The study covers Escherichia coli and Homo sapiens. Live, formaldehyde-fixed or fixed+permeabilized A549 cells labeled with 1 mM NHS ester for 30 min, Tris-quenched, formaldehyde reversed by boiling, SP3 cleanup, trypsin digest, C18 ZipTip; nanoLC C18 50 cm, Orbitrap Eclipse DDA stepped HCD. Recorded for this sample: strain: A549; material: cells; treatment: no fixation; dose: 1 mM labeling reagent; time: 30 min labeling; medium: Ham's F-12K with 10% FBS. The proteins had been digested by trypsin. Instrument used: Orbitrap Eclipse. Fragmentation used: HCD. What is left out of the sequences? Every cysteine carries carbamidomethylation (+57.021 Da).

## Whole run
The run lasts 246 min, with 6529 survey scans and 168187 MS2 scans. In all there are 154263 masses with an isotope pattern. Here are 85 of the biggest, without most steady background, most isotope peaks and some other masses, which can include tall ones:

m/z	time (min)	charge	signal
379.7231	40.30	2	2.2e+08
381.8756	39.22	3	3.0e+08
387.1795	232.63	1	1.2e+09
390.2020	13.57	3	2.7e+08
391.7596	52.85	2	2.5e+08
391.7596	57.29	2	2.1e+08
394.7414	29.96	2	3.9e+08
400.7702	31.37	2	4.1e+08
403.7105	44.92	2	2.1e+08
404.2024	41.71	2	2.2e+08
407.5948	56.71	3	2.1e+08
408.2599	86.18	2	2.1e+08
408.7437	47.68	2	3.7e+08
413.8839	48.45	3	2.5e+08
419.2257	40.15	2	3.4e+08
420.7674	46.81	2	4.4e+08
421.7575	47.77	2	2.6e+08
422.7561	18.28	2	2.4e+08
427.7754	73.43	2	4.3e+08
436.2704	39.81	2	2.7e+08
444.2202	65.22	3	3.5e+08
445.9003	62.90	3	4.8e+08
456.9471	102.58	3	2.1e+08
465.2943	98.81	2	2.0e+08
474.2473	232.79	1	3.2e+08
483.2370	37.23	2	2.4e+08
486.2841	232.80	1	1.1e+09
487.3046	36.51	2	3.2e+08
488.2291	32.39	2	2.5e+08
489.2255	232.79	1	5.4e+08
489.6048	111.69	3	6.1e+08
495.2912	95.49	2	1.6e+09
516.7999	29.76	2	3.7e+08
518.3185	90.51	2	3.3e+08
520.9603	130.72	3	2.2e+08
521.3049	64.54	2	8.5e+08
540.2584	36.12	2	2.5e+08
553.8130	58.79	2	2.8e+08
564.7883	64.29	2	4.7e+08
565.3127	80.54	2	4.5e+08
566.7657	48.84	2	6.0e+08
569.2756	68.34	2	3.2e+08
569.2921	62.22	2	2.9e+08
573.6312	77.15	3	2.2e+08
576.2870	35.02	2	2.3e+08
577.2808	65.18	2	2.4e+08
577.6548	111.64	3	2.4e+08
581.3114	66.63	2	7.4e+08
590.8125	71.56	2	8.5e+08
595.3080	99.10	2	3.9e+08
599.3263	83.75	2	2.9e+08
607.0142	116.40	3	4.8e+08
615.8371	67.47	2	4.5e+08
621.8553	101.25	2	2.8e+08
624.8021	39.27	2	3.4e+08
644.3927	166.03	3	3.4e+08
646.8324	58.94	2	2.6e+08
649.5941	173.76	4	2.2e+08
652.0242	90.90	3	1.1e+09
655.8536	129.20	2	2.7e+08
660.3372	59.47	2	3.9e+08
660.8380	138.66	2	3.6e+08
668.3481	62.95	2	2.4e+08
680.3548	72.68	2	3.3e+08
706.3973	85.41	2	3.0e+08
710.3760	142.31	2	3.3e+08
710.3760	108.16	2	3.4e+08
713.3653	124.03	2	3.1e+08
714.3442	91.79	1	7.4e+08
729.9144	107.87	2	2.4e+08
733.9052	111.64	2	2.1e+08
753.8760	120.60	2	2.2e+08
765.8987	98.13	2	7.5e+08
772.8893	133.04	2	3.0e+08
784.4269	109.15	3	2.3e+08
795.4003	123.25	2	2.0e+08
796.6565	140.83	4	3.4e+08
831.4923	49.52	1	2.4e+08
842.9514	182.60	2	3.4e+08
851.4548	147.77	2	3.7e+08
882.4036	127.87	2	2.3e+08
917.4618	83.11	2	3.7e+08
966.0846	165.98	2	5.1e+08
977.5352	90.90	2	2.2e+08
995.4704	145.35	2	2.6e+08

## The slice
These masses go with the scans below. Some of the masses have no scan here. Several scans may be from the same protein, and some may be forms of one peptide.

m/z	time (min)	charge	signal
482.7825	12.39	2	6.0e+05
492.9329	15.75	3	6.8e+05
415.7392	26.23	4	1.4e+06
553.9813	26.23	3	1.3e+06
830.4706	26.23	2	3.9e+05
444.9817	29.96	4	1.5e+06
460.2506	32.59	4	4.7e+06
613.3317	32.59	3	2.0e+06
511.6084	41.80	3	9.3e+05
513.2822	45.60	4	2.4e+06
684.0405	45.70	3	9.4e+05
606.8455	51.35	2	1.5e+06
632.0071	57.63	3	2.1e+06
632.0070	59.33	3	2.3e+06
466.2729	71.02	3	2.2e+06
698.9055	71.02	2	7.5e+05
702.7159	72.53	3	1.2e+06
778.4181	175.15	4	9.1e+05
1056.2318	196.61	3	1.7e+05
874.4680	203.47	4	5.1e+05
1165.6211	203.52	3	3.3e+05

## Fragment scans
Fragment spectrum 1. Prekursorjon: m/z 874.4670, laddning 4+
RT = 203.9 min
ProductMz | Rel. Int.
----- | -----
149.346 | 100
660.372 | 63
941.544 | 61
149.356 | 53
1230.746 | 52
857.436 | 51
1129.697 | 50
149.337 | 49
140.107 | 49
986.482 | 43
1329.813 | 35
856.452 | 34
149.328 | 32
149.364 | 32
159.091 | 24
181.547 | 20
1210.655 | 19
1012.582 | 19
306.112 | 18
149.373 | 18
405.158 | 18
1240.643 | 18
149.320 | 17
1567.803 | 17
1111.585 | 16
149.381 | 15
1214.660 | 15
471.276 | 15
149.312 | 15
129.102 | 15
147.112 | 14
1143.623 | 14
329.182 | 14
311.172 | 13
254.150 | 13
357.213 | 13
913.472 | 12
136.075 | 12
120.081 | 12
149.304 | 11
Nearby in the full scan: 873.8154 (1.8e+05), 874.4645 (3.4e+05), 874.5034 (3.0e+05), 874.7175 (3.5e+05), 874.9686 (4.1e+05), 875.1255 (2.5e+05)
Candidates, best first:
* GSK[+56.0262]LFNHLSAVSESIQALGWVAMAPK[+56.0262]PGPYVK	0.40
What each peak is: 147.112 (y1+), 660.372 (y6+), 941.544 (y8+), 471.276 (y8++), 1012.582 (y9+), 1143.623 (y10+), 1214.660 (y11+), 329.182 (b3+), 1111.585 (b10+), 1210.655 (b11+), 913.472 (b17++), 129.102 (y1-H2O+), 311.172 (b3-H2O+), 120.081 (imm(F)), 136.075 (imm(Y)), 159.091 (imm(W))

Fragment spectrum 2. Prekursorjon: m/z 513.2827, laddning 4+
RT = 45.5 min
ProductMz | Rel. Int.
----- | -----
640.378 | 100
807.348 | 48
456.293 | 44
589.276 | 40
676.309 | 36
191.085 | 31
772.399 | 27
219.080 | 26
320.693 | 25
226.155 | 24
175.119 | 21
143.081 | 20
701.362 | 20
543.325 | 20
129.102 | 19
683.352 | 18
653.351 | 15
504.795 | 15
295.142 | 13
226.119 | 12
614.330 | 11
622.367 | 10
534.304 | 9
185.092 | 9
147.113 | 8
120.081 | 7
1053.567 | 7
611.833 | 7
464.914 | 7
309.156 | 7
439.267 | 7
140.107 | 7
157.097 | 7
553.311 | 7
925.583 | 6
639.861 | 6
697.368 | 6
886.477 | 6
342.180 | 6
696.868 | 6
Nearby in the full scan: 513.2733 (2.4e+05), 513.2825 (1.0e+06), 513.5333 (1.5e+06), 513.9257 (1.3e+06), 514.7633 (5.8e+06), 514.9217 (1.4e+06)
Candidates, best first:
* SGPKPFSAPKPQTSPSPK[+56.0262]R	0.90
What each peak is: 175.119 (y1+), 456.293 (y3+), 543.325 (y4+), 640.378 (y5+), 320.693 (y5++), 1053.567 (y9+), 639.861 (y11++), 614.330 (b6+), 701.362 (b7+), 772.399 (b8+), 611.833 (b12++), 439.267 (y3-NH3+), 622.367 (y5-H2O+), 683.352 (b7-H2O+), 342.180 (b7-H2O++), 653.351 (b13-H2O++), 696.868 (b14-H2O++), 157.097 (internal-SP-CO), 185.092 (internal-SP), 226.119 (internal-PQ), 226.155 (internal-PK), 120.081 (imm(F)), 697.368 (b14-H2O++ isotope)

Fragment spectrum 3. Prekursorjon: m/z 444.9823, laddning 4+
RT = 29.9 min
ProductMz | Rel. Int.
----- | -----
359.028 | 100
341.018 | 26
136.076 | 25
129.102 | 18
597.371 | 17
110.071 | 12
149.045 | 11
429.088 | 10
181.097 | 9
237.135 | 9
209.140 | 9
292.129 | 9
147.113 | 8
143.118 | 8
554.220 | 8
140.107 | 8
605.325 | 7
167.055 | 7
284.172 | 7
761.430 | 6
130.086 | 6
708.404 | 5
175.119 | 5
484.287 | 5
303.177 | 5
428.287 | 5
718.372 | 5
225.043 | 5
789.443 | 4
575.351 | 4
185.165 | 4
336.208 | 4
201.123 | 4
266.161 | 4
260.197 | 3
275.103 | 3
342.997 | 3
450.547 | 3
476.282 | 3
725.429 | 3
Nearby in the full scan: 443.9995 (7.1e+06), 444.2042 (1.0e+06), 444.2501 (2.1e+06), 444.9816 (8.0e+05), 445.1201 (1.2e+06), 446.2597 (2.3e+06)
Candidates, best first:
* HVSDDMKTHK[+56.0262]NPALK	0.20
* HVSDDMK[+56.0262]THKNPALK	0.15
These differ only in where the modification sits.
What each peak is for the first candidate: 147.113 (y1+), 260.197 (y2+), 428.287 (y4+), 237.135 (b2+), 554.220 (b5+), 450.547 (b11+++), 129.102 (y1-H2O+), 130.086 (y1-NH3+), 718.372 (y12-H2O++), 209.140 (a2+), 110.071 (imm(H))

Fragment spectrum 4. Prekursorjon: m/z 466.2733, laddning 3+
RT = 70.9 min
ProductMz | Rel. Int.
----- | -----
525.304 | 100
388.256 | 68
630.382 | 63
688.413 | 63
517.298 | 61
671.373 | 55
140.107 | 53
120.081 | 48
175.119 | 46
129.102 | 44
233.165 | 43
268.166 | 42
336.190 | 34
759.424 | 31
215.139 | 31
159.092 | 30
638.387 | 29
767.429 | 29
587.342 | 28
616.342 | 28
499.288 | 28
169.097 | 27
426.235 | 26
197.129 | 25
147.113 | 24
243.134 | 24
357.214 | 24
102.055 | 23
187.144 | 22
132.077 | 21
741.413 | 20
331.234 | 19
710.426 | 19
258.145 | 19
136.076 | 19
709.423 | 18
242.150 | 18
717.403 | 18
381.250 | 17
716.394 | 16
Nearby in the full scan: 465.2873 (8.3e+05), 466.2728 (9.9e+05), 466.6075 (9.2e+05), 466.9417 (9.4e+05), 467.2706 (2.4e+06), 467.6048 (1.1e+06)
Candidates, best first:
* KEPAVLELEGK[+56.0262]K	0.90
What each peak is: 147.113 (y1+), 331.234 (y2+), 388.256 (y3+), 517.298 (y4+), 630.382 (y5+), 759.424 (y6+), 258.145 (b2+), 426.235 (b4+), 525.304 (b5+), 638.387 (b6+), 767.429 (b7+), 129.102 (y1-H2O+), 499.288 (y4-H2O+), 741.413 (y6-H2O+), 169.097 (b3-H2O++), 215.139 (internal-LE-CO), 242.150 (internal-GK[+56.0262]), 243.134 (internal-LE), 268.166 (internal-PAV), 381.250 (internal-PAVL), 102.055 (imm(E))

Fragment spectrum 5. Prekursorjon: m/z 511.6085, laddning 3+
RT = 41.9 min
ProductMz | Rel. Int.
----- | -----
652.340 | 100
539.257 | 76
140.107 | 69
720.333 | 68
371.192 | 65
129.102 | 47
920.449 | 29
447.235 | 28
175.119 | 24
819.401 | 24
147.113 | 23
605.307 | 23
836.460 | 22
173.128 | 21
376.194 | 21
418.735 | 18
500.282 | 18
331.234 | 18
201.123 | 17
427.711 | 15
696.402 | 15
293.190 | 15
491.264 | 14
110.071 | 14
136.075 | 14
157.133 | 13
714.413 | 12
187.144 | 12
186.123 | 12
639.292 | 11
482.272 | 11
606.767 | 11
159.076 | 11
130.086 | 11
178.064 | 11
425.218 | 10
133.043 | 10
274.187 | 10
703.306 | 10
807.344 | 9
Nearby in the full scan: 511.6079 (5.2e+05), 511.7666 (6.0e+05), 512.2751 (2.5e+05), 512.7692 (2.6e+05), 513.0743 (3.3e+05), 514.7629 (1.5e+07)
Candidates, best first:
* GKINSITVDNCK[+56.0262]K	0.90
What each peak is: 147.113 (y1+), 331.234 (y2+), 491.264 (y3+), 605.307 (y4+), 720.333 (y5+), 819.401 (y6+), 920.449 (y7+), 186.123 (b2+), 500.282 (b5+), 714.413 (b7+), 129.102 (y1-H2O+), 130.086 (y1-NH3+), 703.306 (y5-NH3+), 482.272 (b5-H2O+), 696.402 (b7-H2O+), 133.043 (imm(C(cam)))

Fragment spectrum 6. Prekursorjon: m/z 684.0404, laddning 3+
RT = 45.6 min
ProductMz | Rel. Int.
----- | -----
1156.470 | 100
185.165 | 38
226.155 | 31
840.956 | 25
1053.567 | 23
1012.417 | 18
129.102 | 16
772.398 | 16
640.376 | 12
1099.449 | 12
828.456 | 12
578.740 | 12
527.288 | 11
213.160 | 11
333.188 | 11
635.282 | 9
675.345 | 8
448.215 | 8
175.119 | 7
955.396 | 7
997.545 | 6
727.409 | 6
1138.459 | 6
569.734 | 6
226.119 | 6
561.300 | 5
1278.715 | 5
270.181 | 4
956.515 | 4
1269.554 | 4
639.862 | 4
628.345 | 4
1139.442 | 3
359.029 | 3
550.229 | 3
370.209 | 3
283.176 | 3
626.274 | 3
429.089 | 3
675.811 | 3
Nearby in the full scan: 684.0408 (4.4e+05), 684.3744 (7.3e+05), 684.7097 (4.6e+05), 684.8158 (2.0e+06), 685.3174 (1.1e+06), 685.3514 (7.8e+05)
Candidates, best first:
* SGPKPFSAPKPQTSPSPK[+56.0262]R	0.40
What each peak is: 175.119 (y1+), 640.376 (y5+), 727.409 (y6+), 828.456 (y7+), 956.515 (y8+), 1053.567 (y9+), 527.288 (y9++), 1278.715 (y11+), 639.862 (y11++), 840.956 (y15++), 370.209 (b4+), 772.398 (b8+), 997.545 (b10+), 283.176 (internal-GPK), 628.345 (internal-PKPFSA)

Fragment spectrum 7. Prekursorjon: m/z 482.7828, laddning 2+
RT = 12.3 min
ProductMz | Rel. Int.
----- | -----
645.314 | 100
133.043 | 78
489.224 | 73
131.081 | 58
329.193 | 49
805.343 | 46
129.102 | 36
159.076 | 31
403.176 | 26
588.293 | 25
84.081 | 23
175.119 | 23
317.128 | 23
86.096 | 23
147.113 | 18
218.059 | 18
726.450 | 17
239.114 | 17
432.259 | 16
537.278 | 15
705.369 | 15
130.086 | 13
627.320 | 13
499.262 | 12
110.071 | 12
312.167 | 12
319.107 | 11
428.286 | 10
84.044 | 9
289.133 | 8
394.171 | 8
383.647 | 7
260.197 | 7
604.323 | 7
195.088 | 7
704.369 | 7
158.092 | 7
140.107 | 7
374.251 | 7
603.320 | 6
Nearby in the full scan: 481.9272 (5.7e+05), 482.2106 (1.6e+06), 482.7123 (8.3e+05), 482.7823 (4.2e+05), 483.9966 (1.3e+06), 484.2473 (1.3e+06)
Candidates, best first:
* THK[+56.0262]NPALK	0.85
What each peak is: 147.113 (y1+), 260.197 (y2+), 428.286 (y4+), 726.450 (y6+), 432.259 (y7++), 239.114 (b2+), 537.278 (b4+), 705.369 (b6+), 129.102 (y1-H2O+), 130.086 (y1-NH3+), 84.081 (imm(K-NH3)), 86.096 (imm(L/I)), 110.071 (imm(H))

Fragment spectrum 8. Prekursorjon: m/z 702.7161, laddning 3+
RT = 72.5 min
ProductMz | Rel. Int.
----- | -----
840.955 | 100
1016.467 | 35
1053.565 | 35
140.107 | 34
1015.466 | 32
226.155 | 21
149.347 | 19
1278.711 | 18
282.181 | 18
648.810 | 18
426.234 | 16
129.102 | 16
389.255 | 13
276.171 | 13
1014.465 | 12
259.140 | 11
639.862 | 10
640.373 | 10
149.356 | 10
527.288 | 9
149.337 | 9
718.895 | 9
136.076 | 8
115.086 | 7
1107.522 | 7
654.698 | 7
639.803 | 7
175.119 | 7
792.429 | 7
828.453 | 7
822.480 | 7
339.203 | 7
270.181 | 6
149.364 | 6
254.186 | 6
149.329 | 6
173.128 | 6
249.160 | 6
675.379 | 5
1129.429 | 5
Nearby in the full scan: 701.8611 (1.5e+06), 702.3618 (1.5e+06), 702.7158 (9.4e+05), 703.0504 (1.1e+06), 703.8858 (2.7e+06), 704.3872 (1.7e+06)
Compared with scan 2, the neutral mass is about 56.02 Da heavier. The peaks in common include scan 2's y1+, y5+ and y11++.
Candidates, best first:
* SGPK[+56.0262]PFSAPKPQTSPSPK[+56.0262]R	0.90
What each peak is: 175.119 (y1+), 640.373 (y5+), 828.453 (y7+), 1278.711 (y11+), 639.862 (y11++), 675.379 (y12++), 718.895 (y13++), 792.429 (y14++), 840.955 (y15++), 654.698 (y17+++), 426.234 (b4+), 1053.565 (b10+), 527.288 (b10++), 339.203 (internal-GPK[+56.0262])

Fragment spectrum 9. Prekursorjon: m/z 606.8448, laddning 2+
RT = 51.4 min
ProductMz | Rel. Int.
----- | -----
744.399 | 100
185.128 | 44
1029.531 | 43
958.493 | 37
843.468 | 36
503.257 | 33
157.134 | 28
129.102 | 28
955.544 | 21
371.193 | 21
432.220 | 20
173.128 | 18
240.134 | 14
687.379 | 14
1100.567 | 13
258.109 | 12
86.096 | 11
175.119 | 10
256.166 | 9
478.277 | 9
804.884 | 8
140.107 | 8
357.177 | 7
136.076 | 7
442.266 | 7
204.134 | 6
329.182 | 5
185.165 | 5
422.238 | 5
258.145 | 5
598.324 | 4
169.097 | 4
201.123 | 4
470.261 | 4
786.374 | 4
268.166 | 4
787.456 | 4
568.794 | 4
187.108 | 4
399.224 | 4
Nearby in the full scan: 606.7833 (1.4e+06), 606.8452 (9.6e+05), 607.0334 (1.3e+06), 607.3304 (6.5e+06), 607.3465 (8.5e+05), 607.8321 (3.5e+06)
Candidates, best first:
* KEPAVLELEGK	0.90
What each peak is: 204.134 (y2+), 787.456 (y7+), 955.544 (y9+), 478.277 (y9++), 258.145 (b2+), 129.102 (y1-H2O+), 187.108 (y2-NH3+), 240.134 (b2-H2O+), 86.096 (imm(L/I))

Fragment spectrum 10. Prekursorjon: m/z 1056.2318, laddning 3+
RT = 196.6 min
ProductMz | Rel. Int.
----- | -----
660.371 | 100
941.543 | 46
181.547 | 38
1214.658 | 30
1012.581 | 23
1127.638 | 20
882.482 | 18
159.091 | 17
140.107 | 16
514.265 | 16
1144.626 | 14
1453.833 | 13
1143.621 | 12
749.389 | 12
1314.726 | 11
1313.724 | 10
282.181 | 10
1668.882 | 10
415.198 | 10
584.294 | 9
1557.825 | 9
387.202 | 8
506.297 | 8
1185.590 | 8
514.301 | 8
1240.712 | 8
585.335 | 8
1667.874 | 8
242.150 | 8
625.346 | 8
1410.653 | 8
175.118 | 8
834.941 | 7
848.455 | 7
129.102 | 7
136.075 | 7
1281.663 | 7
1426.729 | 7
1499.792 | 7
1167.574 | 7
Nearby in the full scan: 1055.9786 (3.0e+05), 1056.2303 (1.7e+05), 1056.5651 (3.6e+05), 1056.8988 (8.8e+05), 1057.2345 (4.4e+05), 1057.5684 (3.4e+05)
Candidates, best first:
* LFNHLSAVSESIQALGWVAMAPK[+56.0262]PGPYVK	0.40
What each peak is: 506.297 (y4+), 660.371 (y6+), 941.543 (y8+), 1012.581 (y9+), 1143.621 (y10+), 1214.658 (y11+), 1313.724 (y12+), 625.346 (b5+), 882.482 (b8+), 1185.590 (b11+), 1426.729 (b13+), 749.389 (b14++), 1667.874 (b16+), 129.102 (y1-H2O+), 1167.574 (b11-H2O+), 584.294 (b11-H2O++), 242.150 (internal-IQ), 282.181 (internal-PK[+56.0262]), 415.198 (internal-PGPY), 514.265 (internal-PGPYV), 136.075 (imm(Y)), 159.091 (imm(W)), 1144.626 (y10+ isotope), 1314.726 (y12+ isotope), 1668.882 (b16+ isotope)

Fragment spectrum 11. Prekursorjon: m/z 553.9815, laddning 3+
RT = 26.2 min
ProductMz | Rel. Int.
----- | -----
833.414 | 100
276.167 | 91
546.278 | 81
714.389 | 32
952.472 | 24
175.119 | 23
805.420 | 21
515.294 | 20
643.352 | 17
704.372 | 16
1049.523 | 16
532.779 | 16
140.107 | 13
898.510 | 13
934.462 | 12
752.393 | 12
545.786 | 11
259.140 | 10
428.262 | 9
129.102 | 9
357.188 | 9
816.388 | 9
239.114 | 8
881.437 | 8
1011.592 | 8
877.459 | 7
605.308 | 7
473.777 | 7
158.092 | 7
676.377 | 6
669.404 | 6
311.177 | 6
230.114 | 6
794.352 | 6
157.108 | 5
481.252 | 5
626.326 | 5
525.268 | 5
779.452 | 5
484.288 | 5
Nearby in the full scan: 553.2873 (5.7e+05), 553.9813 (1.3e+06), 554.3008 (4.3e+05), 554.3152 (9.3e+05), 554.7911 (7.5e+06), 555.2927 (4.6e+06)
Candidates, best first:
* THKNPALK[+56.0262]AQSGPVR	0.90
What each peak is: 175.119 (y1+), 428.262 (y4+), 515.294 (y5+), 643.352 (y6+), 714.389 (y7+), 898.510 (y8+), 1011.592 (y9+), 239.114 (b2+), 481.252 (b4+), 473.777 (b8++), 157.108 (y1-H2O+), 158.092 (y1-NH3+), 626.326 (y6-NH3+)

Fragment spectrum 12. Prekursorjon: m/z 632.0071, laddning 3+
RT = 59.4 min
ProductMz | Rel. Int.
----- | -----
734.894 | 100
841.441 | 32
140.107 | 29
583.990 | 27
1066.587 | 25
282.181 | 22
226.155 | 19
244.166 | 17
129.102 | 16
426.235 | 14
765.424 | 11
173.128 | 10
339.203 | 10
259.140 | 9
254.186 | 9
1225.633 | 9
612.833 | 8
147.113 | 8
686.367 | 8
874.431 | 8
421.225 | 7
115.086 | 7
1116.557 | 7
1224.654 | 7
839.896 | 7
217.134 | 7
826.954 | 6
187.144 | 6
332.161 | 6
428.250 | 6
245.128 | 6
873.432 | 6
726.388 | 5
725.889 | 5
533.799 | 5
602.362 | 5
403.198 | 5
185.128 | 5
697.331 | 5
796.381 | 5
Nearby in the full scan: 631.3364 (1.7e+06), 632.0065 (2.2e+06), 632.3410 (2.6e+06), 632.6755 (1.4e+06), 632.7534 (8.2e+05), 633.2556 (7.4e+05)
Against scan 8, the neutral mass is about 212.13 Da lighter. Recurring here: that scan's b4+. Shifted by that mass, divided by the ion's charge: scan 8's y5+ to 428.250 (y4+ here), y11+ to 1066.587 (y10+ here), y11++ to 533.799 (y10++ here), y13++ to 612.833 (y12++ here), y14++ to 686.367 (y13++ here).
Candidates, best first:
* SGPK[+56.0262]PFSAPKPQTSPSPK	0.90
What each peak is: 147.113 (y1+), 244.166 (y2+), 428.250 (y4+), 841.441 (y8+), 421.225 (y8++), 1066.587 (y10+), 533.799 (y10++), 1224.654 (y12+), 612.833 (y12++), 686.367 (y13++), 734.894 (y14++), 826.954 (y15++), 583.990 (y16+++), 426.235 (b4+), 129.102 (y1-H2O+), 226.155 (y2-H2O+), 725.889 (y14-H2O++), 217.134 (internal-PF-CO), 245.128 (internal-PF), 254.186 (internal-PK[+56.0262]-CO), 282.181 (internal-PK[+56.0262]), 332.161 (internal-PFS), 339.203 (internal-GPK[+56.0262]), 403.198 (internal-PFSA), 726.388 (y14-H2O++ isotope)

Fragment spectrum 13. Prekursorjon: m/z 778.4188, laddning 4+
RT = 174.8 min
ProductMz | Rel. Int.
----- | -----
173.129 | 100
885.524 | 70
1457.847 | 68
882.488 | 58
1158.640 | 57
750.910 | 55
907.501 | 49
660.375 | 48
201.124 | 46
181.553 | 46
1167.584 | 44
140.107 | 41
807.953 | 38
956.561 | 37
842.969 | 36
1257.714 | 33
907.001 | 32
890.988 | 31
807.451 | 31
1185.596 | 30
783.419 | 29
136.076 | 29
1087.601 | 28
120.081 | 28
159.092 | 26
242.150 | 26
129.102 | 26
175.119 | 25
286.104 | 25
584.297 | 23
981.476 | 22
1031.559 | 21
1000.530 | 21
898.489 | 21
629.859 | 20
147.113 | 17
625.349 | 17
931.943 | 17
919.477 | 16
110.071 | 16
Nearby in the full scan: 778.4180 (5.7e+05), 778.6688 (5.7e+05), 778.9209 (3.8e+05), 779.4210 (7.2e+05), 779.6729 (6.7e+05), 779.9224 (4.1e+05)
Candidates, best first:
* LFNHLSAVSESIQALGWVAMAPKPGPYVK	0.99
What each peak is: 147.113 (y1+), 660.375 (y6+), 885.524 (y8+), 956.561 (y9+), 1087.601 (y10+), 1158.640 (y11+), 1257.714 (y12+), 750.910 (y14++), 807.451 (y15++), 842.969 (y16++), 907.001 (y17++), 625.349 (b5+), 783.419 (b7+), 882.488 (b8+), 1185.596 (b11+), 129.102 (y1-H2O+), 898.489 (y17-NH3++), 1167.584 (b11-H2O+), 584.297 (b11-H2O++), 173.129 (internal-LS-CO), 201.124 (internal-LS), 242.150 (internal-IQ), 110.071 (imm(H)), 120.081 (imm(F)), 136.076 (imm(Y)), 159.092 (imm(W)), 807.953 (y15++ isotope), 907.501 (y17++ isotope)

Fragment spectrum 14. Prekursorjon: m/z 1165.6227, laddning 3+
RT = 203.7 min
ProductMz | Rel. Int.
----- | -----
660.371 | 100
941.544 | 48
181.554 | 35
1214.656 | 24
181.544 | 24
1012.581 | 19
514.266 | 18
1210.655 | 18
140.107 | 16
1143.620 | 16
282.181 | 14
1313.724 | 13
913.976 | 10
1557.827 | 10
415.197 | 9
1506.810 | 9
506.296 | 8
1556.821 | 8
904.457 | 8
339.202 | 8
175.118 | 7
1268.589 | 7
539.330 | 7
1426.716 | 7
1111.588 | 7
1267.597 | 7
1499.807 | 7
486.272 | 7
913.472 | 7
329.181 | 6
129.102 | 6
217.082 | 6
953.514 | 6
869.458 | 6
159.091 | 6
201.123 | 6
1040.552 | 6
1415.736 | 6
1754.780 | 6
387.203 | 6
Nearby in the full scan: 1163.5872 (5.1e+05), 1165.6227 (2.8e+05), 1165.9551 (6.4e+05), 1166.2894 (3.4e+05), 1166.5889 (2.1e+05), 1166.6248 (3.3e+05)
Candidates, best first:
* GSK[+56.0262]LFNHLSAVSESIQALGWVAMAPK[+56.0262]PGPYVK	0.90
What each peak is: 506.296 (y4+), 660.371 (y6+), 941.544 (y8+), 1012.581 (y9+), 1143.620 (y10+), 1214.656 (y11+), 1313.724 (y12+), 1499.807 (y13+), 1556.821 (y14+), 329.181 (b3+), 953.514 (b8+), 1040.552 (b9+), 1111.588 (b10+), 1210.655 (b11+), 1426.716 (b13+), 913.472 (b17++), 129.102 (y1-H2O+), 201.123 (internal-LS), 217.082 (internal-SE), 282.181 (internal-PK[+56.0262]), 339.202 (internal-K[+56.0262]PG), 415.197 (internal-PGPY), 514.266 (internal-PGPYV), 159.091 (imm(W)), 913.976 (b17++ isotope), 1557.827 (y14+ isotope)

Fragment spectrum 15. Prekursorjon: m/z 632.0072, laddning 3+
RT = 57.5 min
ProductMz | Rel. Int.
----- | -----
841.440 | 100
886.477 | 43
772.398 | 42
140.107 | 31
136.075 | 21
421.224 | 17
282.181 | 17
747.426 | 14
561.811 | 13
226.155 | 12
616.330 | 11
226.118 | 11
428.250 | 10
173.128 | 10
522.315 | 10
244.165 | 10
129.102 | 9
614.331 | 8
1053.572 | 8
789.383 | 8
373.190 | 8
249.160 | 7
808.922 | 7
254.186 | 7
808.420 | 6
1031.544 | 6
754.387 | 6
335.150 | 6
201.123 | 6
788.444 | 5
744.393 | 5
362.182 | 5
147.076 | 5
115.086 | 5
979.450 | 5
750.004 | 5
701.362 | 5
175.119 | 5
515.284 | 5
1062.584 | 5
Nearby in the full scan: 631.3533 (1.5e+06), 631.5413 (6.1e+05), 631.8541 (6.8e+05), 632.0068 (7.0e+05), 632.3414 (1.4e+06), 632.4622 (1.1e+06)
The same precursor as scan 12, but 2 min earlier. A modification may sit on another residue here, which would move the fragments between the two sites. The peaks in common include that scan's y2+, y4+, y8+ and y8++.
Candidates, best first:
* SGPKPFSAPK[+56.0262]PQTSPSPK	0.90
What each peak is: 244.165 (y2+), 428.250 (y4+), 515.284 (y5+), 616.330 (y6+), 744.393 (y7+), 841.440 (y8+), 421.224 (y8++), 561.811 (y10++), 614.331 (b6+), 701.362 (b7+), 772.398 (b8+), 1053.572 (b10+), 129.102 (y1-H2O+), 226.155 (y2-H2O+), 754.387 (b8-H2O+), 226.118 (internal-PQ), 254.186 (internal-PK[+56.0262]-CO), 282.181 (internal-PK[+56.0262])

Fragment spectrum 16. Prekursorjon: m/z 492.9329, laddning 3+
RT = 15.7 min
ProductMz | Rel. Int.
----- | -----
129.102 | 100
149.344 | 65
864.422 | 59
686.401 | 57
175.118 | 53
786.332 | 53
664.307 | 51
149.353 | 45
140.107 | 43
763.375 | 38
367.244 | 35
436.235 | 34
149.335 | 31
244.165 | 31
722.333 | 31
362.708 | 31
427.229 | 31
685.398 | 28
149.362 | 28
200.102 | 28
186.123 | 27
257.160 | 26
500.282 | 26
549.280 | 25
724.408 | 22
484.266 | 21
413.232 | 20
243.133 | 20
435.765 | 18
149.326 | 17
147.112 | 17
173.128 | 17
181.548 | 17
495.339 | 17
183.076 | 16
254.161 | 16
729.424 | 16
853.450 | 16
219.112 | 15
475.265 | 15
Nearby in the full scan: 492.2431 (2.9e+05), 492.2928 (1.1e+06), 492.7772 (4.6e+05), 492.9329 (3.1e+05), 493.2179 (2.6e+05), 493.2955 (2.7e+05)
Against scan 5, this peptide measures about 56.03 Da lighter. Recurring here: that scan's b2+, b5+ and y1+. Shifted by that mass: scan 5's y4+ to 549.280, y5+ to 664.307, y6+ to 763.375, y7+ to 864.422.
Candidates, best first:
* GKINSITVDNCKK	0.99
What each peak is: 147.112 (y1+), 549.280 (y4+), 664.307 (y5+), 763.375 (y6+), 864.422 (y7+), 186.123 (b2+), 500.282 (b5+), 129.102 (y1-H2O+)

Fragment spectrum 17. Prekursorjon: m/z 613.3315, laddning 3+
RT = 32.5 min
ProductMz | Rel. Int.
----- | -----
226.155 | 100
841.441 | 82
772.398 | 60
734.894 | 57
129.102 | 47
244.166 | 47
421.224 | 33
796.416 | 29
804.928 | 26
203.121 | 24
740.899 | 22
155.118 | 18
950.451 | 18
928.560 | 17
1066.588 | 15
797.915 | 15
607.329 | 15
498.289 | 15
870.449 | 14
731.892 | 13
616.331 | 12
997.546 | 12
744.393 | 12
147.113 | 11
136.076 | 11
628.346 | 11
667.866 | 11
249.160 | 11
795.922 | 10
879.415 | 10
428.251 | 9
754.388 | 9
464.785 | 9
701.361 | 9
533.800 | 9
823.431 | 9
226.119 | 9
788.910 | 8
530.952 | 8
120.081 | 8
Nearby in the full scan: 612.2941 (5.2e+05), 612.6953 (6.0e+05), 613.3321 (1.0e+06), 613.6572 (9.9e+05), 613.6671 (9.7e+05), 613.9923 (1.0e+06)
Against scan 12, this peptide measures about 56.03 Da lighter. Shared peaks include that scan's y1+, y2+, y4+, y8+, y8++, y10+, y10++ and y14++.
Candidates, best first:
* SGPKPFSAPKPQTSPSPK	0.99
What each peak is: 147.113 (y1+), 244.166 (y2+), 428.251 (y4+), 616.331 (y6+), 744.393 (y7+), 841.441 (y8+), 421.224 (y8++), 1066.588 (y10+), 533.800 (y10++), 734.894 (y14++), 701.361 (b7+), 772.398 (b8+), 997.546 (b10+), 797.915 (b16++), 129.102 (y1-H2O+), 226.155 (y2-H2O+), 823.431 (y8-H2O+), 788.910 (b16-H2O++), 607.329 (p-H2O+++), 226.119 (internal-PQ), 628.346 (internal-PKPFSA), 120.081 (imm(F))

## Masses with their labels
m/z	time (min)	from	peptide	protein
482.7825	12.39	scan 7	THK[+56.0262]NPALK	CAP1
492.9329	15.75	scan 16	GKINSITVDNCKK	CAP1
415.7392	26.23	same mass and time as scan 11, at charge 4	THKNPALK[+56.0262]AQSGPVR	CAP1
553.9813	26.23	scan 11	THKNPALK[+56.0262]AQSGPVR	CAP1
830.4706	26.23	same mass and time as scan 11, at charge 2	THKNPALK[+56.0262]AQSGPVR	CAP1
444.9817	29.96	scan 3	HVSDDMKTHK[+56.0262]NPALK (only a guess)	CAP1, if the peptide is right
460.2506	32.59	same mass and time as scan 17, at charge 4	SGPKPFSAPKPQTSPSPK	CAP1
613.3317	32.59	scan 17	SGPKPFSAPKPQTSPSPK	CAP1
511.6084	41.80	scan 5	GKINSITVDNCK[+56.0262]K	CAP1
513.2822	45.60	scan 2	SGPKPFSAPKPQTSPSPK[+56.0262]R	CAP1
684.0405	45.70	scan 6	SGPKPFSAPKPQTSPSPK[+56.0262]R (only a guess)	CAP1, if the peptide is right
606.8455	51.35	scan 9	KEPAVLELEGK	CAP1
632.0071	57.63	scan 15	SGPKPFSAPK[+56.0262]PQTSPSPK	CAP1
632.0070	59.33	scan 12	SGPK[+56.0262]PFSAPKPQTSPSPK	CAP1
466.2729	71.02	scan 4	KEPAVLELEGK[+56.0262]K	CAP1
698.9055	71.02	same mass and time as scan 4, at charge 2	KEPAVLELEGK[+56.0262]K	CAP1
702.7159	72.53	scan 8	SGPK[+56.0262]PFSAPKPQTSPSPK[+56.0262]R	CAP1
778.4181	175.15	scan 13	LFNHLSAVSESIQALGWVAMAPKPGPYVK	CAP1
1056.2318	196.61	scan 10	LFNHLSAVSESIQALGWVAMAPK[+56.0262]PGPYVK (only a guess)	CAP1, if the peptide is right
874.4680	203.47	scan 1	GSK[+56.0262]LFNHLSAVSESIQALGWVAMAPK[+56.0262]PGPYVK (only a guess)	CAP1, if the peptide is right
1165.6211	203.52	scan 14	GSK[+56.0262]LFNHLSAVSESIQALGWVAMAPK[+56.0262]PGPYVK	CAP1

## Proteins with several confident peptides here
- Scans 2, 4, 5, 7, 8, 9, 11, 12, 13, 14, 15, 16 and 17: 9 peptides of Adenylyl cyclase-associated protein 1 (CAP1, Q01518). These scans cover residues 124-155, 280-313, 317-328 and 365-377 of its 475 residues. Scans 1, 3, 6 and 10 may belong here too.